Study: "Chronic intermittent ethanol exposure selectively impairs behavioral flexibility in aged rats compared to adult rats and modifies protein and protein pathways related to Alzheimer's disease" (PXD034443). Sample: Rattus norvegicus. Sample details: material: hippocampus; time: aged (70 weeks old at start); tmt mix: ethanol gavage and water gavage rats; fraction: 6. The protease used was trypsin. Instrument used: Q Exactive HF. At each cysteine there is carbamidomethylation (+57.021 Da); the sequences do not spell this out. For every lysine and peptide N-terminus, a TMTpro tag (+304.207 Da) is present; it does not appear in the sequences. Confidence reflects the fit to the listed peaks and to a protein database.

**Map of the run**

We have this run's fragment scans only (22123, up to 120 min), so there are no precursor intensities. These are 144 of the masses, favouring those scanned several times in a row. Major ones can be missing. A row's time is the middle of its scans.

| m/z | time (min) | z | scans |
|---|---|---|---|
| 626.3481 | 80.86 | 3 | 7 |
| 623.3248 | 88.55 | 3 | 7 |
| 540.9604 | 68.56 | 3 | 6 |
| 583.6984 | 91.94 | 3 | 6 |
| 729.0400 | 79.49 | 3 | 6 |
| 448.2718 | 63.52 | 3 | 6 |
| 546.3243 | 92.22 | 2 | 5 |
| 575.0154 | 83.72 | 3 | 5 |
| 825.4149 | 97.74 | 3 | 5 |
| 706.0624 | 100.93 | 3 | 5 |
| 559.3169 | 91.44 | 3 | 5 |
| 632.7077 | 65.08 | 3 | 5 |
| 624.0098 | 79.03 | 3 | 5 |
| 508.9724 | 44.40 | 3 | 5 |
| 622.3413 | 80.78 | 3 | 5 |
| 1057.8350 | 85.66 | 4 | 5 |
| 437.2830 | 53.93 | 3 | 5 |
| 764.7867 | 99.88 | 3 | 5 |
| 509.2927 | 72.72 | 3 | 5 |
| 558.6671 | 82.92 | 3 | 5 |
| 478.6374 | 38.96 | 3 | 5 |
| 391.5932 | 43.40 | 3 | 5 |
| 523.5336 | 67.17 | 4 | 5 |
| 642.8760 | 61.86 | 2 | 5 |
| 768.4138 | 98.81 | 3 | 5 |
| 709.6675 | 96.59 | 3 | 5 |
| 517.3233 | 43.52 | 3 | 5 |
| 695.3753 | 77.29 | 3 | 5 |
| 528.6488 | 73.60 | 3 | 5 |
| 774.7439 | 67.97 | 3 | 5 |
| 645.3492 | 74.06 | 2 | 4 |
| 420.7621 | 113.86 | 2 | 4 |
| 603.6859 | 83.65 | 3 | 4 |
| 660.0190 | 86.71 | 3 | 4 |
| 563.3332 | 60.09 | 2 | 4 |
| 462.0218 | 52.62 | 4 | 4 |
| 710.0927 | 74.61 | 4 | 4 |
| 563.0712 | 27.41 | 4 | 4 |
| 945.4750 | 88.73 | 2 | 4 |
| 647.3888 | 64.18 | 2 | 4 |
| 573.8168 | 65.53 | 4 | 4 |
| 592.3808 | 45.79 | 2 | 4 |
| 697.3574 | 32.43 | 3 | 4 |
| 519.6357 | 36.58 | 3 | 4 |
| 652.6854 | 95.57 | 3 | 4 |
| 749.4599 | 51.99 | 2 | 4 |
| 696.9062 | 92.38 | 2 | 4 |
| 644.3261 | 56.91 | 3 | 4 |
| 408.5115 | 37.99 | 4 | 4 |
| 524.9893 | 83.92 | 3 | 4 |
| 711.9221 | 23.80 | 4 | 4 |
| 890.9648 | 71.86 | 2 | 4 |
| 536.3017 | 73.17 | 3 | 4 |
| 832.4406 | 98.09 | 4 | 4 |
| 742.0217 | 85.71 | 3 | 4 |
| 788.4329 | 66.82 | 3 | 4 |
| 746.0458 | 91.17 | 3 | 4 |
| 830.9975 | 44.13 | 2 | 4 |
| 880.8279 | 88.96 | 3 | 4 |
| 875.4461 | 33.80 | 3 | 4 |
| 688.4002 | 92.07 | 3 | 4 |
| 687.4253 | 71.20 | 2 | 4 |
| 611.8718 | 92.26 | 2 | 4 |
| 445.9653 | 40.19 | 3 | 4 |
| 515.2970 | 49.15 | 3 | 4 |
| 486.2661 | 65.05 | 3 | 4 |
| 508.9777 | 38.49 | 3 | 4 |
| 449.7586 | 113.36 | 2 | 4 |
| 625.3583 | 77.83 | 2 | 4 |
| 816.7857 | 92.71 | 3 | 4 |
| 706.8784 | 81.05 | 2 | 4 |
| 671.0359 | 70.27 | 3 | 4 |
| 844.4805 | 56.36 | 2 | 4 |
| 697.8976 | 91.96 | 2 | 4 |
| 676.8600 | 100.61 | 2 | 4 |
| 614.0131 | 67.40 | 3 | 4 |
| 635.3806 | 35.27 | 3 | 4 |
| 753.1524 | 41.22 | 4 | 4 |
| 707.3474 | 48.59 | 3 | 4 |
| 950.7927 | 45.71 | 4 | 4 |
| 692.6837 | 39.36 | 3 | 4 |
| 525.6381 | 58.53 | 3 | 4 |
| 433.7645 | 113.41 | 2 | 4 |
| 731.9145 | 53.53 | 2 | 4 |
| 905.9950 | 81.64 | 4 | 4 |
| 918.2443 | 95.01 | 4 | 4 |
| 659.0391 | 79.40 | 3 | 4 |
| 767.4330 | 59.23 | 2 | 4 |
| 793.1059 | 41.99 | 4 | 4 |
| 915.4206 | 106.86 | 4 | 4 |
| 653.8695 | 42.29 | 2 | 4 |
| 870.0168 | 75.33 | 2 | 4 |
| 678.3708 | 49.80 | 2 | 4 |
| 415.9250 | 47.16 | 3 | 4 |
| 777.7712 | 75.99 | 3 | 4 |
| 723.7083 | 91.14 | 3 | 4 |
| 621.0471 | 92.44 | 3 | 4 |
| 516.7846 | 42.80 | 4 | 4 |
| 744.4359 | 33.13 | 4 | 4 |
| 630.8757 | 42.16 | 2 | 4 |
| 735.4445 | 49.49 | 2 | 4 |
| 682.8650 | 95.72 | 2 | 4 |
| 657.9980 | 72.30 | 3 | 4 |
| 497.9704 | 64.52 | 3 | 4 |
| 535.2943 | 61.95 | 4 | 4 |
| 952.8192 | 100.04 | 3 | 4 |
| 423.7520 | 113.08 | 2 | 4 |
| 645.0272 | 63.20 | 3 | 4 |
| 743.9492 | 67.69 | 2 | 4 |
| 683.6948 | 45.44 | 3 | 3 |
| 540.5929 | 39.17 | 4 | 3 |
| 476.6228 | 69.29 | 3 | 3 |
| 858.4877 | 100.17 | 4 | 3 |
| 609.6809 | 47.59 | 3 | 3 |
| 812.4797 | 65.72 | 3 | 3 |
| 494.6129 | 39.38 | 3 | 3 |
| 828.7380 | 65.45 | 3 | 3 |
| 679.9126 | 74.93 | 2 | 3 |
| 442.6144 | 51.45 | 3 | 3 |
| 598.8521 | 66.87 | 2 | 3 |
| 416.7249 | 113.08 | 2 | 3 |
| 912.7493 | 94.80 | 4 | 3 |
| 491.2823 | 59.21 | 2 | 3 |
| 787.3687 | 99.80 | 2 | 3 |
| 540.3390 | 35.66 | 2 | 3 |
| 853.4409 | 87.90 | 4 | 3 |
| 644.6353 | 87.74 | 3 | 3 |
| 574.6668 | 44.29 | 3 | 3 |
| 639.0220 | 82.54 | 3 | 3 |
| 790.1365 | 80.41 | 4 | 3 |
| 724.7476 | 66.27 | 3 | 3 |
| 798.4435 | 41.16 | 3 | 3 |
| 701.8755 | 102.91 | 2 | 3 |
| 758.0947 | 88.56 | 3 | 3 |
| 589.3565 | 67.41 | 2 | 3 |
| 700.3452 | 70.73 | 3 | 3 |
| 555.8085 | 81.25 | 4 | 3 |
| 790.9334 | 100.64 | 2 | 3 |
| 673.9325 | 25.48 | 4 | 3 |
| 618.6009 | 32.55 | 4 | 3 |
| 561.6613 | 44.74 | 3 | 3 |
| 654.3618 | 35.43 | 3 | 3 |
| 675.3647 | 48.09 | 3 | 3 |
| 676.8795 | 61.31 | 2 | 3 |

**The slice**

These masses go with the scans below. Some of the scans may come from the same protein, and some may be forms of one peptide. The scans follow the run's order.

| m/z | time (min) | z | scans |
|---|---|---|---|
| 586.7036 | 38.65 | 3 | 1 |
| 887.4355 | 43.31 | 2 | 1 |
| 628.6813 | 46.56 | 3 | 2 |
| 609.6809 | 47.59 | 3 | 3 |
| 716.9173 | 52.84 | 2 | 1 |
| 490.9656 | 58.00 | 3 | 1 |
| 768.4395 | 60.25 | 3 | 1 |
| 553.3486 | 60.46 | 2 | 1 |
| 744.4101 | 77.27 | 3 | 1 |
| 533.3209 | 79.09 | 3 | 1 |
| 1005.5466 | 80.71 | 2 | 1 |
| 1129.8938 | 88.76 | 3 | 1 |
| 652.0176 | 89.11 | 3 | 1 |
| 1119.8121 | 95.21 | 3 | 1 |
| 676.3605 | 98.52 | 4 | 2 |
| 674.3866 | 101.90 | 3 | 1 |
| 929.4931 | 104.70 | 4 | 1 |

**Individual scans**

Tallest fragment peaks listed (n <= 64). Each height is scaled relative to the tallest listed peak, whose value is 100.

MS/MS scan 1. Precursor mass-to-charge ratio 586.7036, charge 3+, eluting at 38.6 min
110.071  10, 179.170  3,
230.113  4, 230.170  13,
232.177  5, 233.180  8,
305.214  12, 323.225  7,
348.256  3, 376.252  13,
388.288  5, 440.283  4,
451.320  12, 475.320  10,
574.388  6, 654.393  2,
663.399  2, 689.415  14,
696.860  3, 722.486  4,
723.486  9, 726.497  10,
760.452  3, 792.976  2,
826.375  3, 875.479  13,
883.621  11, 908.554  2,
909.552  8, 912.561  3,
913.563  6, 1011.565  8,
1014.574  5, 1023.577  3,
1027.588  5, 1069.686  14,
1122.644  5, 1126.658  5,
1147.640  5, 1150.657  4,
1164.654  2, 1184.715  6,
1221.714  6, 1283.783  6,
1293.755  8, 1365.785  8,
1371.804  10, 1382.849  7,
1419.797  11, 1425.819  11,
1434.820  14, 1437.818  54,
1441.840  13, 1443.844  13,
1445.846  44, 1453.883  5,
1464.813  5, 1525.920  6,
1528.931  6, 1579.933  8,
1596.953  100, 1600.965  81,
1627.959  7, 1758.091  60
What it could be:
  AVVDADKK - high
Protein: Probable ATP-dependent RNA helicase DDX46 (Ddx46, Q62780)
Explained peaks:
  305.214 cleaved tag
  348.256 a1
  376.252 b1
  451.320 y1
  475.320 b2
  574.388 b3
  654.393 b7^2+
  689.415 b4
  760.452 b5
  875.479 b6
  883.621 y2
  1069.686 y4
  1184.715 y5
  1283.783 y6
  1382.849 y7
  1758.091 parent

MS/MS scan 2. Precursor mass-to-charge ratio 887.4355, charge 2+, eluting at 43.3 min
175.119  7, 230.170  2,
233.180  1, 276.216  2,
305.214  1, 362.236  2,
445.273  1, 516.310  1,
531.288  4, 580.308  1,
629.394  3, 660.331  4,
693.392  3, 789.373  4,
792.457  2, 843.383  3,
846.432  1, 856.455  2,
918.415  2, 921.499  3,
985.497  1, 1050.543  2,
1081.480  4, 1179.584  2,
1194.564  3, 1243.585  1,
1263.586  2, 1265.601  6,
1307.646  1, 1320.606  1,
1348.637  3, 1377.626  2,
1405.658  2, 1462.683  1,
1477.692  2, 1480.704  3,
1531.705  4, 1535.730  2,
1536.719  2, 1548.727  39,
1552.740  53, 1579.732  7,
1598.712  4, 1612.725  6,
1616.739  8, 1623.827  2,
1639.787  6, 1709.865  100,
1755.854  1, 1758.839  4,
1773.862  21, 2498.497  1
What it could be:
  GM(ox)ALYEEEQVER - fairly high
Protein: Rabphilin-3A (Rph3a, P47709)
Explained peaks:
  175.119 y1
  305.214 cleaved tag
  362.236 b1
  445.273 b2-CH4SO
  516.310 b3-CH4SO
  531.288 y4
  580.308 b3
  629.394 b4-CH4SO
  660.331 y5
  693.392 b4
  789.373 y6
  792.457 b5-CH4SO
  856.455 b5
  918.415 y7
  921.499 b6-CH4SO
  985.497 b6
  1050.543 b7-CH4SO
  1081.480 y8
  1179.584 b8-CH4SO
  1194.564 y9
  1243.585 b8
  1265.601 y10
  1307.646 b9-CH4SO
  1348.637 y11-CH4SO
  1773.862 parent

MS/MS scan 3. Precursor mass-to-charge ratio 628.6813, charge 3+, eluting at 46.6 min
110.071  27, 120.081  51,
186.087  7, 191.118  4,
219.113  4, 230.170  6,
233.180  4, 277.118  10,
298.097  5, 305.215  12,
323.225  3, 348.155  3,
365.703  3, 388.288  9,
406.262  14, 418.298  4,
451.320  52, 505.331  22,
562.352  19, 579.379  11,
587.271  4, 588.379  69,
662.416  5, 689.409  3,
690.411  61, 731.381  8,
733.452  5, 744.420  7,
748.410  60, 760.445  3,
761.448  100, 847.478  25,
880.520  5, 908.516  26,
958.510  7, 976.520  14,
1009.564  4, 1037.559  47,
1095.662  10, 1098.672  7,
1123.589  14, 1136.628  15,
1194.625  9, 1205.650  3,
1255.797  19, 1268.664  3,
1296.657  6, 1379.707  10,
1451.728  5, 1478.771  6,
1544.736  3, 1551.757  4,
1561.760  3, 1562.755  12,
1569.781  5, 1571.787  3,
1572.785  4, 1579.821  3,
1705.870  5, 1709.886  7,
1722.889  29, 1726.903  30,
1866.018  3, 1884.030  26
What it could be:
  TVGQAFEVCHK - high
Protein: Carboxyl-terminal PDZ ligand of neuronal nitric oxide synthase protein (Nos1ap, O54960)
Explained peaks:
  110.071 immonium H
  120.081 immonium F
  186.087 int GQ
  191.118 int AF-CO
  219.113 int AF
  277.118 int FE
  298.097 int CH
  305.215 cleaved tag
  348.155 int AFE
  406.262 b1
  451.320 y1
  505.331 b2
  562.352 b3
  588.379 y2
  662.416 a4
  690.411 b4
  731.381 y3-NH3
  733.452 a5
  744.420 b5-NH3
  748.410 y3
  761.448 b5
  847.478 y4
  880.520 a6
  908.516 b6
  958.510 y5-H2O
  976.520 y5
  1009.564 a7
  1037.559 b7
  1123.589 y6
  1136.628 b8
  1194.625 y7
  1268.664 a9
  1296.657 b9
  1379.707 y9
  1478.771 y10
  1884.030 parent

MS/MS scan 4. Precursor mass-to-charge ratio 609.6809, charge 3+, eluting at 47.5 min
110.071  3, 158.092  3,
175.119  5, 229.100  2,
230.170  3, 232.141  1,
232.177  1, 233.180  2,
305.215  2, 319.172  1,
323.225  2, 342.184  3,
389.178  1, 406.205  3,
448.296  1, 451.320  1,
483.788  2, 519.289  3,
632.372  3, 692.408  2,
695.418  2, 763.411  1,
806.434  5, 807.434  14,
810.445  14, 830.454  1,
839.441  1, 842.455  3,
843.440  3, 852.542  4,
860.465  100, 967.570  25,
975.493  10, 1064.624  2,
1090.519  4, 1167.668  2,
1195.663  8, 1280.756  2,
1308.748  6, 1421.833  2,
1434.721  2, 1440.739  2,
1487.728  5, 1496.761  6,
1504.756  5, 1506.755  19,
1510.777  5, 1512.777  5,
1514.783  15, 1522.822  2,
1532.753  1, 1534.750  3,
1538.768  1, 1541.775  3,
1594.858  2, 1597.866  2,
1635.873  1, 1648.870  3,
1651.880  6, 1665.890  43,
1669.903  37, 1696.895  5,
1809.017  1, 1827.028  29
What it could be:
  KDDPMLLSSGR - high
Protein: Protein-L-isoaspartate(D-aspartate) O-methyltransferase (Pcmt1, P22062)
Explained peaks:
  158.092 y1-NH3
  175.119 y1
  229.100 int PM
  232.141 y2
  305.215 cleaved tag
  319.172 y3
  342.184 int PML
  389.178 y4-NH3
  406.205 y4
  519.289 y5
  632.372 y6
  763.411 y7
  842.455 y8-H2O
  843.440 y8-NH3
  852.542 b2
  860.465 y8
  967.570 b3
  975.493 y9
  1064.624 b4
  1090.519 y10
  1167.668 a5
  1195.663 b5
  1280.756 a6
  1308.748 b6
  1421.833 b7
  1827.028 parent

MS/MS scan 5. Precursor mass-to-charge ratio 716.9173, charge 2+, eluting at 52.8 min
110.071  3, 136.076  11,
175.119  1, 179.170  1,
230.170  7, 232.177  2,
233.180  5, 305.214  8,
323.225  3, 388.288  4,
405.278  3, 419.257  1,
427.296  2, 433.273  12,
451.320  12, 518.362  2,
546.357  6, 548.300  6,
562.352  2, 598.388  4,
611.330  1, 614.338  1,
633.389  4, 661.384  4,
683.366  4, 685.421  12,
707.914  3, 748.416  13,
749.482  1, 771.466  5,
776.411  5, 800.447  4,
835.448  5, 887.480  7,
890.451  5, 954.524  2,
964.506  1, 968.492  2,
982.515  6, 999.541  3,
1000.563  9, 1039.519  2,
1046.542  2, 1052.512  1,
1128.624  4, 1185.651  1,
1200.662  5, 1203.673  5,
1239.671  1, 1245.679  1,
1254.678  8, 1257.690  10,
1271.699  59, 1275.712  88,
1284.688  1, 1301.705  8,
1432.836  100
What it could be:
  QLSDSFK - high
Protein: FACT complex subunit SSRP1 (Ssrp1, Q04931)
Explained peaks:
  305.214 cleaved tag
  405.278 a1
  433.273 b1
  451.320 y1
  518.362 a2
  546.357 b2
  598.388 y2
  633.389 b3
  685.421 y3
  707.914 parent-H2O^2+
  748.416 b4
  800.447 y4
  835.448 b5
  887.480 y5
  954.524 a6
  964.506 b6-H2O
  982.515 b6
  1000.563 y6
  1432.836 parent

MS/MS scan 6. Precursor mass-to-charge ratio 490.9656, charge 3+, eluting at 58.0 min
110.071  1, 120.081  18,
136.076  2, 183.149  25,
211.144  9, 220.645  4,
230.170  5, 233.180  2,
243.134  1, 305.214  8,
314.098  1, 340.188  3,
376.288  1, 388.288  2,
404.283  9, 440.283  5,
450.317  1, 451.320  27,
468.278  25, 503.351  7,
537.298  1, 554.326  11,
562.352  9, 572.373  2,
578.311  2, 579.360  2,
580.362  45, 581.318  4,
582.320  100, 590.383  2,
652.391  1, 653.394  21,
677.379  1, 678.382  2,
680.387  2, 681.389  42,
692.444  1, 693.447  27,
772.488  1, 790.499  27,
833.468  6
What it could be:
  YNVPLEK - high
Protein: Alpha-1-inhibitor 3 (A1i3, P14046)
Explained peaks:
  136.076 immonium Y
  183.149 int PL-CO
  211.144 int PL
  243.134 int LE
  305.214 cleaved tag
  340.188 int PLE
  440.283 a1
  451.320 y1
  468.278 b1
  554.326 a2
  562.352 y2-H2O
  580.362 y2
  582.320 b2
  653.394 a3
  681.389 b3
  693.447 y3
  772.488 y4-H2O
  790.499 y4

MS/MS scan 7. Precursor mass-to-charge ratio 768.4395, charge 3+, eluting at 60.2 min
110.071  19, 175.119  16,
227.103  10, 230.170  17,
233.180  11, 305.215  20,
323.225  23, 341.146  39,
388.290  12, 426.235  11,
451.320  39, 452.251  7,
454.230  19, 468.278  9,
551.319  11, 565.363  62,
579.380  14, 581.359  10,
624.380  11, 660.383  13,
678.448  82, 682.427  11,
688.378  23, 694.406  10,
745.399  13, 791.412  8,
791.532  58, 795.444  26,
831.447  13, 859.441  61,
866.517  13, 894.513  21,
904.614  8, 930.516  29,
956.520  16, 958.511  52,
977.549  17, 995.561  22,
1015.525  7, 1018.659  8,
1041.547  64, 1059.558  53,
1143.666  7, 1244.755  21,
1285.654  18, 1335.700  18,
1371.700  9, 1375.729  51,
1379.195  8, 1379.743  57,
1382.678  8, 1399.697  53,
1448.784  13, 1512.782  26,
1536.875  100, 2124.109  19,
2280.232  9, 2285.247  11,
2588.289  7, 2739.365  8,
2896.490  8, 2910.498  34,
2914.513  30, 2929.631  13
What it could be:
  M(ox)VHGNVTPENIILNK - high
Protein: SCY1-like protein 2 (Scyl2, A0A0G2JVC2)
Explained peaks:
  110.071 immonium H
  227.103 int PE
  305.215 cleaved tag
  341.146 int PEN
  451.320 y1
  452.251 b1
  454.230 int PENI
  551.319 b2
  565.363 y2
  624.380 b3-CH4SO
  660.383 a3
  678.448 y3
  688.378 b3
  745.399 b4
  791.532 y4
  795.444 b5-CH4SO
  831.447 a5
  859.441 b5
  894.513 b6-CH4SO
  904.614 y5
  930.516 a6
  958.511 b6
  995.561 b7-CH4SO
  1018.659 y6
  1041.547 b7-H2O
  1059.558 b7
  1244.755 y8
  1285.654 b9
  1335.700 b10-CH4SO
  1371.700 a10
  1382.678 b10-NH3
  1399.697 b10
  1448.784 b11-CH4SO
  1512.782 b11

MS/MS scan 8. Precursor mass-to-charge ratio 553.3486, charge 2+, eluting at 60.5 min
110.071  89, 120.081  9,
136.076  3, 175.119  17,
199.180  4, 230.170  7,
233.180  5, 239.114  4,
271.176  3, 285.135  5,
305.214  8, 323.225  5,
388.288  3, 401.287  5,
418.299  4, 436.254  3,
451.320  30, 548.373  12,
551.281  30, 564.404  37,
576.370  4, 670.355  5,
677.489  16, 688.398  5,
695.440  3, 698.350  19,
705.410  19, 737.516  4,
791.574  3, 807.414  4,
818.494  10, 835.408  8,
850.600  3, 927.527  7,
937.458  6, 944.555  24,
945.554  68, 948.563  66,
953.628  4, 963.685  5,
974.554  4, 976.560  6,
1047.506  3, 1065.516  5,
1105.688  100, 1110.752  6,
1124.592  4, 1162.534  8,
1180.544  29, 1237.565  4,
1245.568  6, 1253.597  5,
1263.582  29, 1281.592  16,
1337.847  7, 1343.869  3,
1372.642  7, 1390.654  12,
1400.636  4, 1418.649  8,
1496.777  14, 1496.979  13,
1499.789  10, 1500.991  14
What it could be:
  LSAEILR - fairly high
  LASEILR - very low
Protein: Calcium-binding and coiled-coil domain-containing protein 1 (Calcoco1, Q66HR5)
Explained peaks (first sequence):
  175.119 y1
  271.176 y2-NH3
  305.214 cleaved tag
  401.287 y3
  418.299 b1
  548.373 a3
  576.370 b3
  688.398 y6
  705.410 b4
  818.494 b5
  1105.688 parent

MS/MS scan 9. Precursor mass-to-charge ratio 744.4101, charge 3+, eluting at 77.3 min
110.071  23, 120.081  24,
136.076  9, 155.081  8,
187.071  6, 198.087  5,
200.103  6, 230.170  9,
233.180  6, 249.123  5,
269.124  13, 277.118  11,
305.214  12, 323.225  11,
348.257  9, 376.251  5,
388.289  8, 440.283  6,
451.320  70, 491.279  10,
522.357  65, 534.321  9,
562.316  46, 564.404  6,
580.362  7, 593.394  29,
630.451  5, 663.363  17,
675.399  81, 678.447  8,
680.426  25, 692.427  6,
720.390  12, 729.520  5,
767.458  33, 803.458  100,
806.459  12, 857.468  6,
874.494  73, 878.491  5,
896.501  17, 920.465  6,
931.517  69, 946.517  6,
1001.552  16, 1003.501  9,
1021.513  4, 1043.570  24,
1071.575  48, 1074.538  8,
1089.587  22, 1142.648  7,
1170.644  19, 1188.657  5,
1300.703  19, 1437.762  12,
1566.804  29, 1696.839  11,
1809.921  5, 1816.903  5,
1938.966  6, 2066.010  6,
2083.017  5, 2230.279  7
What it could be:
  ADALQAGASVFESSAAK - high
Protein: Vesicle-associated membrane protein 1 (Vamp1, Q63666)
Explained peaks:
  120.081 immonium F
  187.071 int DA
  200.103 int QA
  249.123 int FE-CO
  277.118 int FE
  305.214 cleaved tag
  348.257 a1
  376.251 b1
  451.320 y1
  491.279 b2
  522.357 y2
  534.321 a3
  562.316 b3
  593.394 y3
  675.399 b4
  680.426 y4
  767.458 y5
  803.458 b5
  857.468 b6-NH3
  874.494 b6
  878.491 y6-H2O
  896.501 y6
  931.517 b7
  1043.570 y7
  1071.575 b9-H2O
  1089.587 b9
  1142.648 y8
  1170.644 b10-H2O
  1188.657 b10
  1300.703 y10

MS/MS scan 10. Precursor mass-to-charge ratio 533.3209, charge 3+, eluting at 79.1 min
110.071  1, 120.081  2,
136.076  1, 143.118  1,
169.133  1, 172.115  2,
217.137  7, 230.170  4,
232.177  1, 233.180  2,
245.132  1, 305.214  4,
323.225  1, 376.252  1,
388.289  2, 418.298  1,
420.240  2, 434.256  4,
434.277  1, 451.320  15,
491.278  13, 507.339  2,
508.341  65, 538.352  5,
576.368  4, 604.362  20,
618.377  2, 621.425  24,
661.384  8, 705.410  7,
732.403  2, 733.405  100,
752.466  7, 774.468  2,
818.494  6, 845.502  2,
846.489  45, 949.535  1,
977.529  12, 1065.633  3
What it could be:
  EGLEIMIGK - high
Protein: Ubiquitin carboxyl-terminal hydrolase CYLD (Cyld, Q66H62)
Explained peaks:
  217.137 int IM-CO
  245.132 int IM
  305.214 cleaved tag
  434.256 b1
  451.320 y1
  491.278 b2
  508.341 y2
  576.368 a3
  604.362 b3
  621.425 y3
  705.410 a4
  733.405 b4
  752.466 y4
  818.494 a5
  846.489 b5
  949.535 a6
  977.529 b6

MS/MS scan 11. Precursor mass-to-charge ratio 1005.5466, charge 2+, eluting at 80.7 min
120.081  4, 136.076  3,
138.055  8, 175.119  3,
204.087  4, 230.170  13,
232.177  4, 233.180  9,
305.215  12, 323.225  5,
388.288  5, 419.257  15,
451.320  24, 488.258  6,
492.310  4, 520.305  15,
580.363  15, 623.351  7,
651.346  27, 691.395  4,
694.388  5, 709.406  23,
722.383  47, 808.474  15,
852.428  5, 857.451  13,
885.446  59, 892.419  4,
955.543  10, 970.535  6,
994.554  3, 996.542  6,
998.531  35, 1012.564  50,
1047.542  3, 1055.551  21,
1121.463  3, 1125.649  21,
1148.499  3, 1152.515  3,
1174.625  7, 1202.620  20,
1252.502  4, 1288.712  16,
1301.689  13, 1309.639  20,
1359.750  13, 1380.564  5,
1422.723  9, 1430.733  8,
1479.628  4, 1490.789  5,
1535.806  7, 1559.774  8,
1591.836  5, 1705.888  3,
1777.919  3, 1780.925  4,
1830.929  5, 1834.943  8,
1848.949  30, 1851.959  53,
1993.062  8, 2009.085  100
What it could be:
  NTMAYIGFVEEK - high
Protein: PDZ and LIM domain protein 5 (Pdlim5, Q62920)
Explained peaks:
  120.081 immonium F
  136.076 immonium Y
  305.215 cleaved tag
  419.257 b1
  451.320 y1
  492.310 a2
  520.305 b2
  580.363 y2
  623.351 a3
  651.346 b3
  691.395 y3-H2O
  694.388 a4
  709.406 y3
  722.383 b4
  808.474 y4
  857.451 a5
  885.446 b5
  955.543 y5
  970.535 a6
  994.554 y6-H2O
  996.542 parent-H2O^2+
  998.531 b6
  1012.564 y6
  1055.551 b7
  1125.649 y7
  1174.625 a8
  1202.620 b8
  1288.712 y8
  1301.689 b9
  1359.750 y9
  1430.733 b10
  1490.789 y10
  1559.774 b11
  1591.836 y11

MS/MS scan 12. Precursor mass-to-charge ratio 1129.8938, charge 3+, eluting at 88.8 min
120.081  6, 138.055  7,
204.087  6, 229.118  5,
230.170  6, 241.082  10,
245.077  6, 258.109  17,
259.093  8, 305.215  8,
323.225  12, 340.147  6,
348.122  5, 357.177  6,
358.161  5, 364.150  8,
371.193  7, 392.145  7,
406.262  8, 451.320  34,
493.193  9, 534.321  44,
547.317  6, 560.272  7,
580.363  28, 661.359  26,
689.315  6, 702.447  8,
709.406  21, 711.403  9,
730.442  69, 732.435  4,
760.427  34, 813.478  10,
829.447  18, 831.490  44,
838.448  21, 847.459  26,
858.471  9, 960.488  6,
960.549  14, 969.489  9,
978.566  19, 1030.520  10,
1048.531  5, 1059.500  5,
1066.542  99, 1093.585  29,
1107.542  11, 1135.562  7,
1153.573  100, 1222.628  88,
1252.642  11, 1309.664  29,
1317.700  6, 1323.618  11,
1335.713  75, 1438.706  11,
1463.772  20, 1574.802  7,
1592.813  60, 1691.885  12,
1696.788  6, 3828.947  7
What it could be:
  TQPVTFDEIQEVEEEGVSPMEEEK - high
Protein: Uncharacterized protein C11orf96 homolog (Ag2, A8IHN8)
Explained peaks:
  120.081 immonium F
  229.118 int EV
  241.082 int EE-H2O
  245.077 int DE
  258.109 int QE
  259.093 int EE
  305.215 cleaved tag
  357.177 int QEV
  358.161 int DEI
  364.150 int TFD
  371.193 int EIQ
  392.145 int FDE
  406.262 b1
  451.320 y1
  493.193 int TFDE
  534.321 b2
  560.272 int PVTFD
  580.363 y2
  689.315 int PVTFDE
  702.447 a4
  709.406 y3
  730.442 b4
  813.478 b5-H2O
  831.490 b5
  838.448 y4
  960.549 b6-H2O
  969.489 y5
  978.566 b6
  1048.531 y6-H2O
  1066.542 y6
  1093.585 b7
  1135.562 y7-H2O
  1153.573 y7
  1222.628 b8
  1252.642 y8
  1309.664 y9
  1317.700 b9-H2O
  1335.713 b9
  1438.706 y10
  1463.772 b10
  1574.802 b11-H2O
  1592.813 b11
  1691.885 b12
  1696.788 y12

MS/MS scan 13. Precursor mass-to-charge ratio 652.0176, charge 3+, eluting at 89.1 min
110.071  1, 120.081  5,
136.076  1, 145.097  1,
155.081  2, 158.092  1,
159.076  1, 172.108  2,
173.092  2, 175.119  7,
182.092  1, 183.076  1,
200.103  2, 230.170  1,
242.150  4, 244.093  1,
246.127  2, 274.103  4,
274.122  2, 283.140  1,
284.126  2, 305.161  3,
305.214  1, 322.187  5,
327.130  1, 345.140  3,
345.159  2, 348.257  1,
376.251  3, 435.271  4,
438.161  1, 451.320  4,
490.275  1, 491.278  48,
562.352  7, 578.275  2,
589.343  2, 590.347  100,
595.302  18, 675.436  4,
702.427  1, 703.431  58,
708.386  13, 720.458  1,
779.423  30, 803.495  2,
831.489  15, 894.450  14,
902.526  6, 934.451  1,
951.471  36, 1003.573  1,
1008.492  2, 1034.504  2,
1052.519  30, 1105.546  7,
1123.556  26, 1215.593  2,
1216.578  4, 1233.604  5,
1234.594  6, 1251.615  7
What it could be:
  ADVIQATGDAICIFR - high
Protein: FACT complex subunit SSRP1 (Ssrp1, Q04931)
Explained peaks:
  120.081 immonium F
  145.097 int AT-CO
  155.081 int AT-H2O
  158.092 y1-NH3
  159.076 int TG
  172.108 int QA-CO
  173.092 int AT
  175.119 y1
  200.103 int QA
  242.150 int IQ
  244.093 int GDA
  246.127 int IC-CO
  274.103 int TGD
  274.122 int IC
  305.161 y2-NH3
  305.214 cleaved tag
  322.187 y2
  345.140 int ATGD
  345.159 int AIC
  348.257 a1
  376.251 b1
  435.271 y3
  491.278 b2
  562.352 a3
  578.275 y4-NH3
  590.347 b3
  595.302 y4
  675.436 a4
  703.431 b4
  708.386 y5
  779.423 y6
  803.495 a5
  831.489 b5
  894.450 y7
  902.526 b6
  934.451 y8-NH3
  951.471 y8
  1003.573 b7
  1034.504 y9-H2O
  1052.519 y9
  1105.546 y10-H2O
  1123.556 y10
  1233.604 y11-H2O
  1234.594 y11-NH3
  1251.615 y11

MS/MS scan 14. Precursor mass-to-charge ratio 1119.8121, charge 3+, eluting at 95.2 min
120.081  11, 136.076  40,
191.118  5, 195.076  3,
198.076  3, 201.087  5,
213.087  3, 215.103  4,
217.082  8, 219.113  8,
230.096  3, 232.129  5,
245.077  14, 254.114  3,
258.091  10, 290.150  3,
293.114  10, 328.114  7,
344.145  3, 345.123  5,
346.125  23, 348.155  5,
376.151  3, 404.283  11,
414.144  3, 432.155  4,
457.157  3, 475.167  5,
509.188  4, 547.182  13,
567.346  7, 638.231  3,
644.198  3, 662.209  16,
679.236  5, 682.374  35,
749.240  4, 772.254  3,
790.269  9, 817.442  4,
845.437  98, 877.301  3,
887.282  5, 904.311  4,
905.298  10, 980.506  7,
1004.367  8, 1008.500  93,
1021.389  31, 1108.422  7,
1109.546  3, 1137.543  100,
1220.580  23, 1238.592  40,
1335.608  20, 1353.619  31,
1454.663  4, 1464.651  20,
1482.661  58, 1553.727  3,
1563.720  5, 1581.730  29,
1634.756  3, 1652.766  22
What it could be:
  VYDYYETDEVAFAEYSSPCSSDDQNV - high
Protein: Alpha-1-inhibitor 3 (A1i3, P14046)
Explained peaks:
  120.081 immonium F
  136.076 immonium Y
  191.118 int AF-CO
  201.087 int AE
  215.103 y2-NH3
  217.082 int TD
  219.113 int AF
  230.096 int PC-CO
  232.129 y2
  245.077 int DE
  258.091 int PC
  290.150 int AFA
  293.114 int YE
  328.114 int ETD-H2O
  344.145 int DEV
  345.123 int SPC
  346.125 int ETD
  348.155 int FAE
  404.283 b1
  432.155 int SSPC
  475.167 int ETDE
  509.188 int YETD
  547.182 int PCSSD
  567.346 b2
  662.209 int PCSSDD
  682.374 b3
  817.442 a4
  845.437 b4
  980.506 a5
  1004.367 y9-NH3
  1008.500 b5
  1021.389 y9
  1108.422 y10
  1109.546 a6
  1137.543 b6
  1220.580 b7-H2O
  1238.592 b7
  1335.608 b8-H2O
  1353.619 b8
  1454.663 a9
  1464.651 b9-H2O
  1482.661 b9
  1553.727 a10
  1563.720 b10-H2O
  1581.730 b10
  1634.756 b11-H2O
  1652.766 b11

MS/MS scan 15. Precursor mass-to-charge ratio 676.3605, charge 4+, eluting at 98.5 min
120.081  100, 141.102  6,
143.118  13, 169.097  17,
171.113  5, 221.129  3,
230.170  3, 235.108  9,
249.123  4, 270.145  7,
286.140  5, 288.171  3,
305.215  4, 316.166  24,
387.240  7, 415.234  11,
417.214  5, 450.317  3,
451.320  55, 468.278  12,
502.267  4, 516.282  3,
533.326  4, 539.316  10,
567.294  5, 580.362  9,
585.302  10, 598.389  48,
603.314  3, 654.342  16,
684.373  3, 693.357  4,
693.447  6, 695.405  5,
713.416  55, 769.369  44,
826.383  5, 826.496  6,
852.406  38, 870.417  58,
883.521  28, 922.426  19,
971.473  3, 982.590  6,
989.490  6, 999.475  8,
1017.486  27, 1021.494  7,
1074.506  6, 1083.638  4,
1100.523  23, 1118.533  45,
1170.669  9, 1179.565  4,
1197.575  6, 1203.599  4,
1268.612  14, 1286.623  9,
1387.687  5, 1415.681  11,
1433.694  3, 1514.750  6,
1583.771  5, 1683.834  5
What it could be:
  YADDTFTPAFVSTVGIDFK - high
Protein: Ras-related protein Rab-3B (Rab3b, Q63941)
Explained peaks:
  120.081 immonium F
  141.102 int PA-CO
  143.118 int GI-CO
  169.097 int PA
  171.113 int GI
  221.129 int TF-CO
  249.123 int TF
  270.145 int TPA
  286.140 int GID
  305.215 cleaved tag
  316.166 int PAF
  415.234 int PAFV
  417.214 int FTPA
  451.320 y1
  468.278 b1
  502.267 int PAFVS
  539.316 b2
  598.389 y2
  603.314 int PAFVST
  654.342 b3
  695.405 y3-H2O
  713.416 y3
  769.369 b4
  826.496 y4
  852.406 b5-H2O
  870.417 b5
  883.521 y5
  982.590 y6
  989.490 a6
  999.475 b6-H2O
  1017.486 b6
  1083.638 y7
  1100.523 b7-H2O
  1118.533 b7
  1170.669 y8
  1197.575 b8-H2O
  1268.612 b9-H2O
  1286.623 b9
  1415.681 b10-H2O
  1433.694 b10
  1514.750 b11-H2O
Probable co-eluting peptide: DICNDVLSLLEK (3+), giving b2 533.326, y2 580.362, b3 693.357, y3 693.447, b5 922.426, b6 1021.494

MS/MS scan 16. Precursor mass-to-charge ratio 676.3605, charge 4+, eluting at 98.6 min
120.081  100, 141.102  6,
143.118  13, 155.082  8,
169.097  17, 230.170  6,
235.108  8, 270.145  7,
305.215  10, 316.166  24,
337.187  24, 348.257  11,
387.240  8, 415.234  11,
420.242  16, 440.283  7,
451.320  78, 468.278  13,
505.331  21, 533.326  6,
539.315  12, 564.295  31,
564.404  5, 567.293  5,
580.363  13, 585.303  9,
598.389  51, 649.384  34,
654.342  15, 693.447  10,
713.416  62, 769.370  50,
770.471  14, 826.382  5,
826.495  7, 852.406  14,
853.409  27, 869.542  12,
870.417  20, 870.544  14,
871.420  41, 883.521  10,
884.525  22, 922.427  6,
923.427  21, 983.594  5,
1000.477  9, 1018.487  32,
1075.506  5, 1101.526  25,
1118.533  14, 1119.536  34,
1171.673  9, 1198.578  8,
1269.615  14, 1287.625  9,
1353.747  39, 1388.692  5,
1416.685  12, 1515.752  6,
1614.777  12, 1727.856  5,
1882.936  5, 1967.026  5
The same precursor as scan 15 and at about the same time. Shared peaks include scan 15's b4, b5, b7, y1, y2, y3, y4 and y5.
What it could be:
  YADDTFTPAFVSTVGIDFK - high
Protein: Ras-related protein Rab-3B (Rab3b, Q63941)
Explained peaks:
  120.081 immonium F
  270.145 int TPA
  305.215 cleaved tag
  316.166 int PAF
  415.234 int PAFV
  440.283 a1
  451.320 y1
  468.278 b1
  539.315 b2
  598.389 y2
  654.342 b3
  713.416 y3
  769.370 b4
  826.495 y4
  852.406 b5-H2O
  870.417 b5
  883.521 y5
  1118.533 b7

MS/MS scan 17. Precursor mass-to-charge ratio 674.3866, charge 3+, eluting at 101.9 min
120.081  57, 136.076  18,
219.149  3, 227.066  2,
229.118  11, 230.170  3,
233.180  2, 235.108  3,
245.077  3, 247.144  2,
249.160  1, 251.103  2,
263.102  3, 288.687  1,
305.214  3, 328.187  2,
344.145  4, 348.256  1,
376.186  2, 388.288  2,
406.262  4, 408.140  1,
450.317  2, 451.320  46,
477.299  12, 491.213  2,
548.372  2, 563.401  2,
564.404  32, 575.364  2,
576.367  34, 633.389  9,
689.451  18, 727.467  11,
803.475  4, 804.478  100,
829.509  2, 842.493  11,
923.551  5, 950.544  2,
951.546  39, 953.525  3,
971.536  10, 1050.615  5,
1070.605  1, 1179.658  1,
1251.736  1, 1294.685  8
What it could be:
  TAVLDFVEDYLK - high
Protein: Syntaxin-18 (Stx18, Q68FW4)
Explained peaks:
  120.081 immonium F
  136.076 immonium Y
  219.149 int FV-CO
  227.066 int ED-H2O
  229.118 int LD
  235.108 int DF-CO
  245.077 int ED
  247.144 int FV
  263.102 int DF
  305.214 cleaved tag
  328.187 int VLD
  344.145 int VED
  376.186 int LDF
  406.262 b1
  408.140 int EDY
  451.320 y1
  477.299 b2
  491.213 int DFVE
  548.372 a3
  564.404 y2
  576.367 b3
  689.451 b4
  727.467 y3
  804.478 b5
  842.493 y4
  923.551 a6
  951.546 b6
  953.525 y5-H2O
  971.536 y5
  1050.615 b7
  1070.605 y6
  1179.658 b8
  1294.685 b9

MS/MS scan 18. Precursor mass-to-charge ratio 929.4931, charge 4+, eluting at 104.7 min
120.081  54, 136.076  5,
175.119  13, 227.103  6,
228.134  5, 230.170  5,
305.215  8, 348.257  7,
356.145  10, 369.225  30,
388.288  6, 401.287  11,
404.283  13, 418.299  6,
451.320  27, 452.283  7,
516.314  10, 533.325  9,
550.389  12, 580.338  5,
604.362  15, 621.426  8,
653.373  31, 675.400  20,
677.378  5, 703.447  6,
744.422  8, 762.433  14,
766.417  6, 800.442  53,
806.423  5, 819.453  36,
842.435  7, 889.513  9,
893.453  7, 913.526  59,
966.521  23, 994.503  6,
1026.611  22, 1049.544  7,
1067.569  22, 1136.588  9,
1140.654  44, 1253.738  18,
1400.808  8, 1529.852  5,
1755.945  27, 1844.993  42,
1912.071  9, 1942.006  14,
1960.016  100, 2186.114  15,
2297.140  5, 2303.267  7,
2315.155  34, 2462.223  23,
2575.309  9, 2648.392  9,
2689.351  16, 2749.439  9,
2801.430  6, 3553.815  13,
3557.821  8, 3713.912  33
What it could be:
  VEAASGFTSEEKDPEEFLNILFHDILR - high
Protein: Ubiquitin carboxyl-terminal hydrolase CYLD (Cyld, Q66H62)
Explained peaks:
  120.081 immonium F
  175.119 y1
  227.103 int PE
  228.134 int LN
  305.215 cleaved tag
  356.145 int PEE
  401.287 y3
  404.283 b1
  516.314 y4
  533.325 b2
  604.362 b3
  653.373 y5
  675.400 b4
  677.378 int EKD
  744.422 b5-H2O
  762.433 b5
  800.442 y6
  806.423 int EEKD
  819.453 b6
  913.526 y7
  966.521 b7
  1026.611 y8
  1067.569 b8
  1136.588 b9-H2O
  1140.654 y9
  1253.738 y10
  1400.808 y11
  1529.852 y12
  1755.945 y14
  1844.993 b12
  1942.006 b13-H2O
  1960.016 b13
  2186.114 b15
  2297.140 b16-H2O
  2303.267 y16
  2315.155 b16
  2462.223 b17
  2575.309 b18
  2648.392 y19
  2689.351 b19
  2749.439 y20

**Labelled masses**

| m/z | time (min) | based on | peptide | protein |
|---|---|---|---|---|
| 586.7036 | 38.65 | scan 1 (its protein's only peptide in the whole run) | AVVDADKK | Ddx46 (rests on one peptide) |
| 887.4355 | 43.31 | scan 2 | GM(ox)ALYEEEQVER | Rph3a |
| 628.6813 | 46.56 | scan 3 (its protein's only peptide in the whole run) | TVGQAFEVCHK | Nos1ap (rests on one peptide) |
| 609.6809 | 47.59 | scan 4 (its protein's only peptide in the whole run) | KDDPMLLSSGR | Pcmt1 (rests on one peptide) |
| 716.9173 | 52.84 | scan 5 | QLSDSFK | Ssrp1 |
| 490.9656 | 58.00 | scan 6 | YNVPLEK | A1i3 |
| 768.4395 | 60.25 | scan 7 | M(ox)VHGNVTPENIILNK | Scyl2 |
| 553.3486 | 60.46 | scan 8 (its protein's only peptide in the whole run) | LSAEILR | Calcoco1 (rests on one peptide) |
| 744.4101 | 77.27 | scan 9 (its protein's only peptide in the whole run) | ADALQAGASVFESSAAK | Vamp1 (rests on one peptide) |
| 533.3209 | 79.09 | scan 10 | EGLEIMIGK | Cyld |
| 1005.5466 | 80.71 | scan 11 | NTMAYIGFVEEK | Pdlim5 |
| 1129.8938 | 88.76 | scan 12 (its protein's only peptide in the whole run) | TQPVTFDEIQEVEEEGVSPMEEEK | Ag2 (rests on one peptide) |
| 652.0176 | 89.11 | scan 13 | ADVIQATGDAICIFR | Ssrp1 |
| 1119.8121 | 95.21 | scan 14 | VYDYYETDEVAFAEYSSPCSSDDQNV | A1i3 |
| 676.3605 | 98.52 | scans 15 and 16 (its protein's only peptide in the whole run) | YADDTFTPAFVSTVGIDFK | Rab3b (rests on one peptide) |
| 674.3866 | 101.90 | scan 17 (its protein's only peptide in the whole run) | TAVLDFVEDYLK | Stx18 (rests on one peptide) |
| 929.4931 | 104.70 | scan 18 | VEAASGFTSEEKDPEEFLNILFHDILR | Cyld |

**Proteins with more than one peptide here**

- Scans 5 and 13: 2 peptides of FACT complex subunit SSRP1 (Ssrp1, Q04931). These scans cover residues 189-203 and 655-661 of its 709 residues.
- Scans 6 and 14: 2 peptides of Alpha-1-inhibitor 3 (A1i3, P14046). These scans cover residues 1333-1339 and 1452-1477 of its 1477 residues.
- Scans 10 and 18: 2 peptides of Ubiquitin carboxyl-terminal hydrolase CYLD (Cyld, Q66H62). These scans cover residues 579-587 and 666-692 of its 953 residues.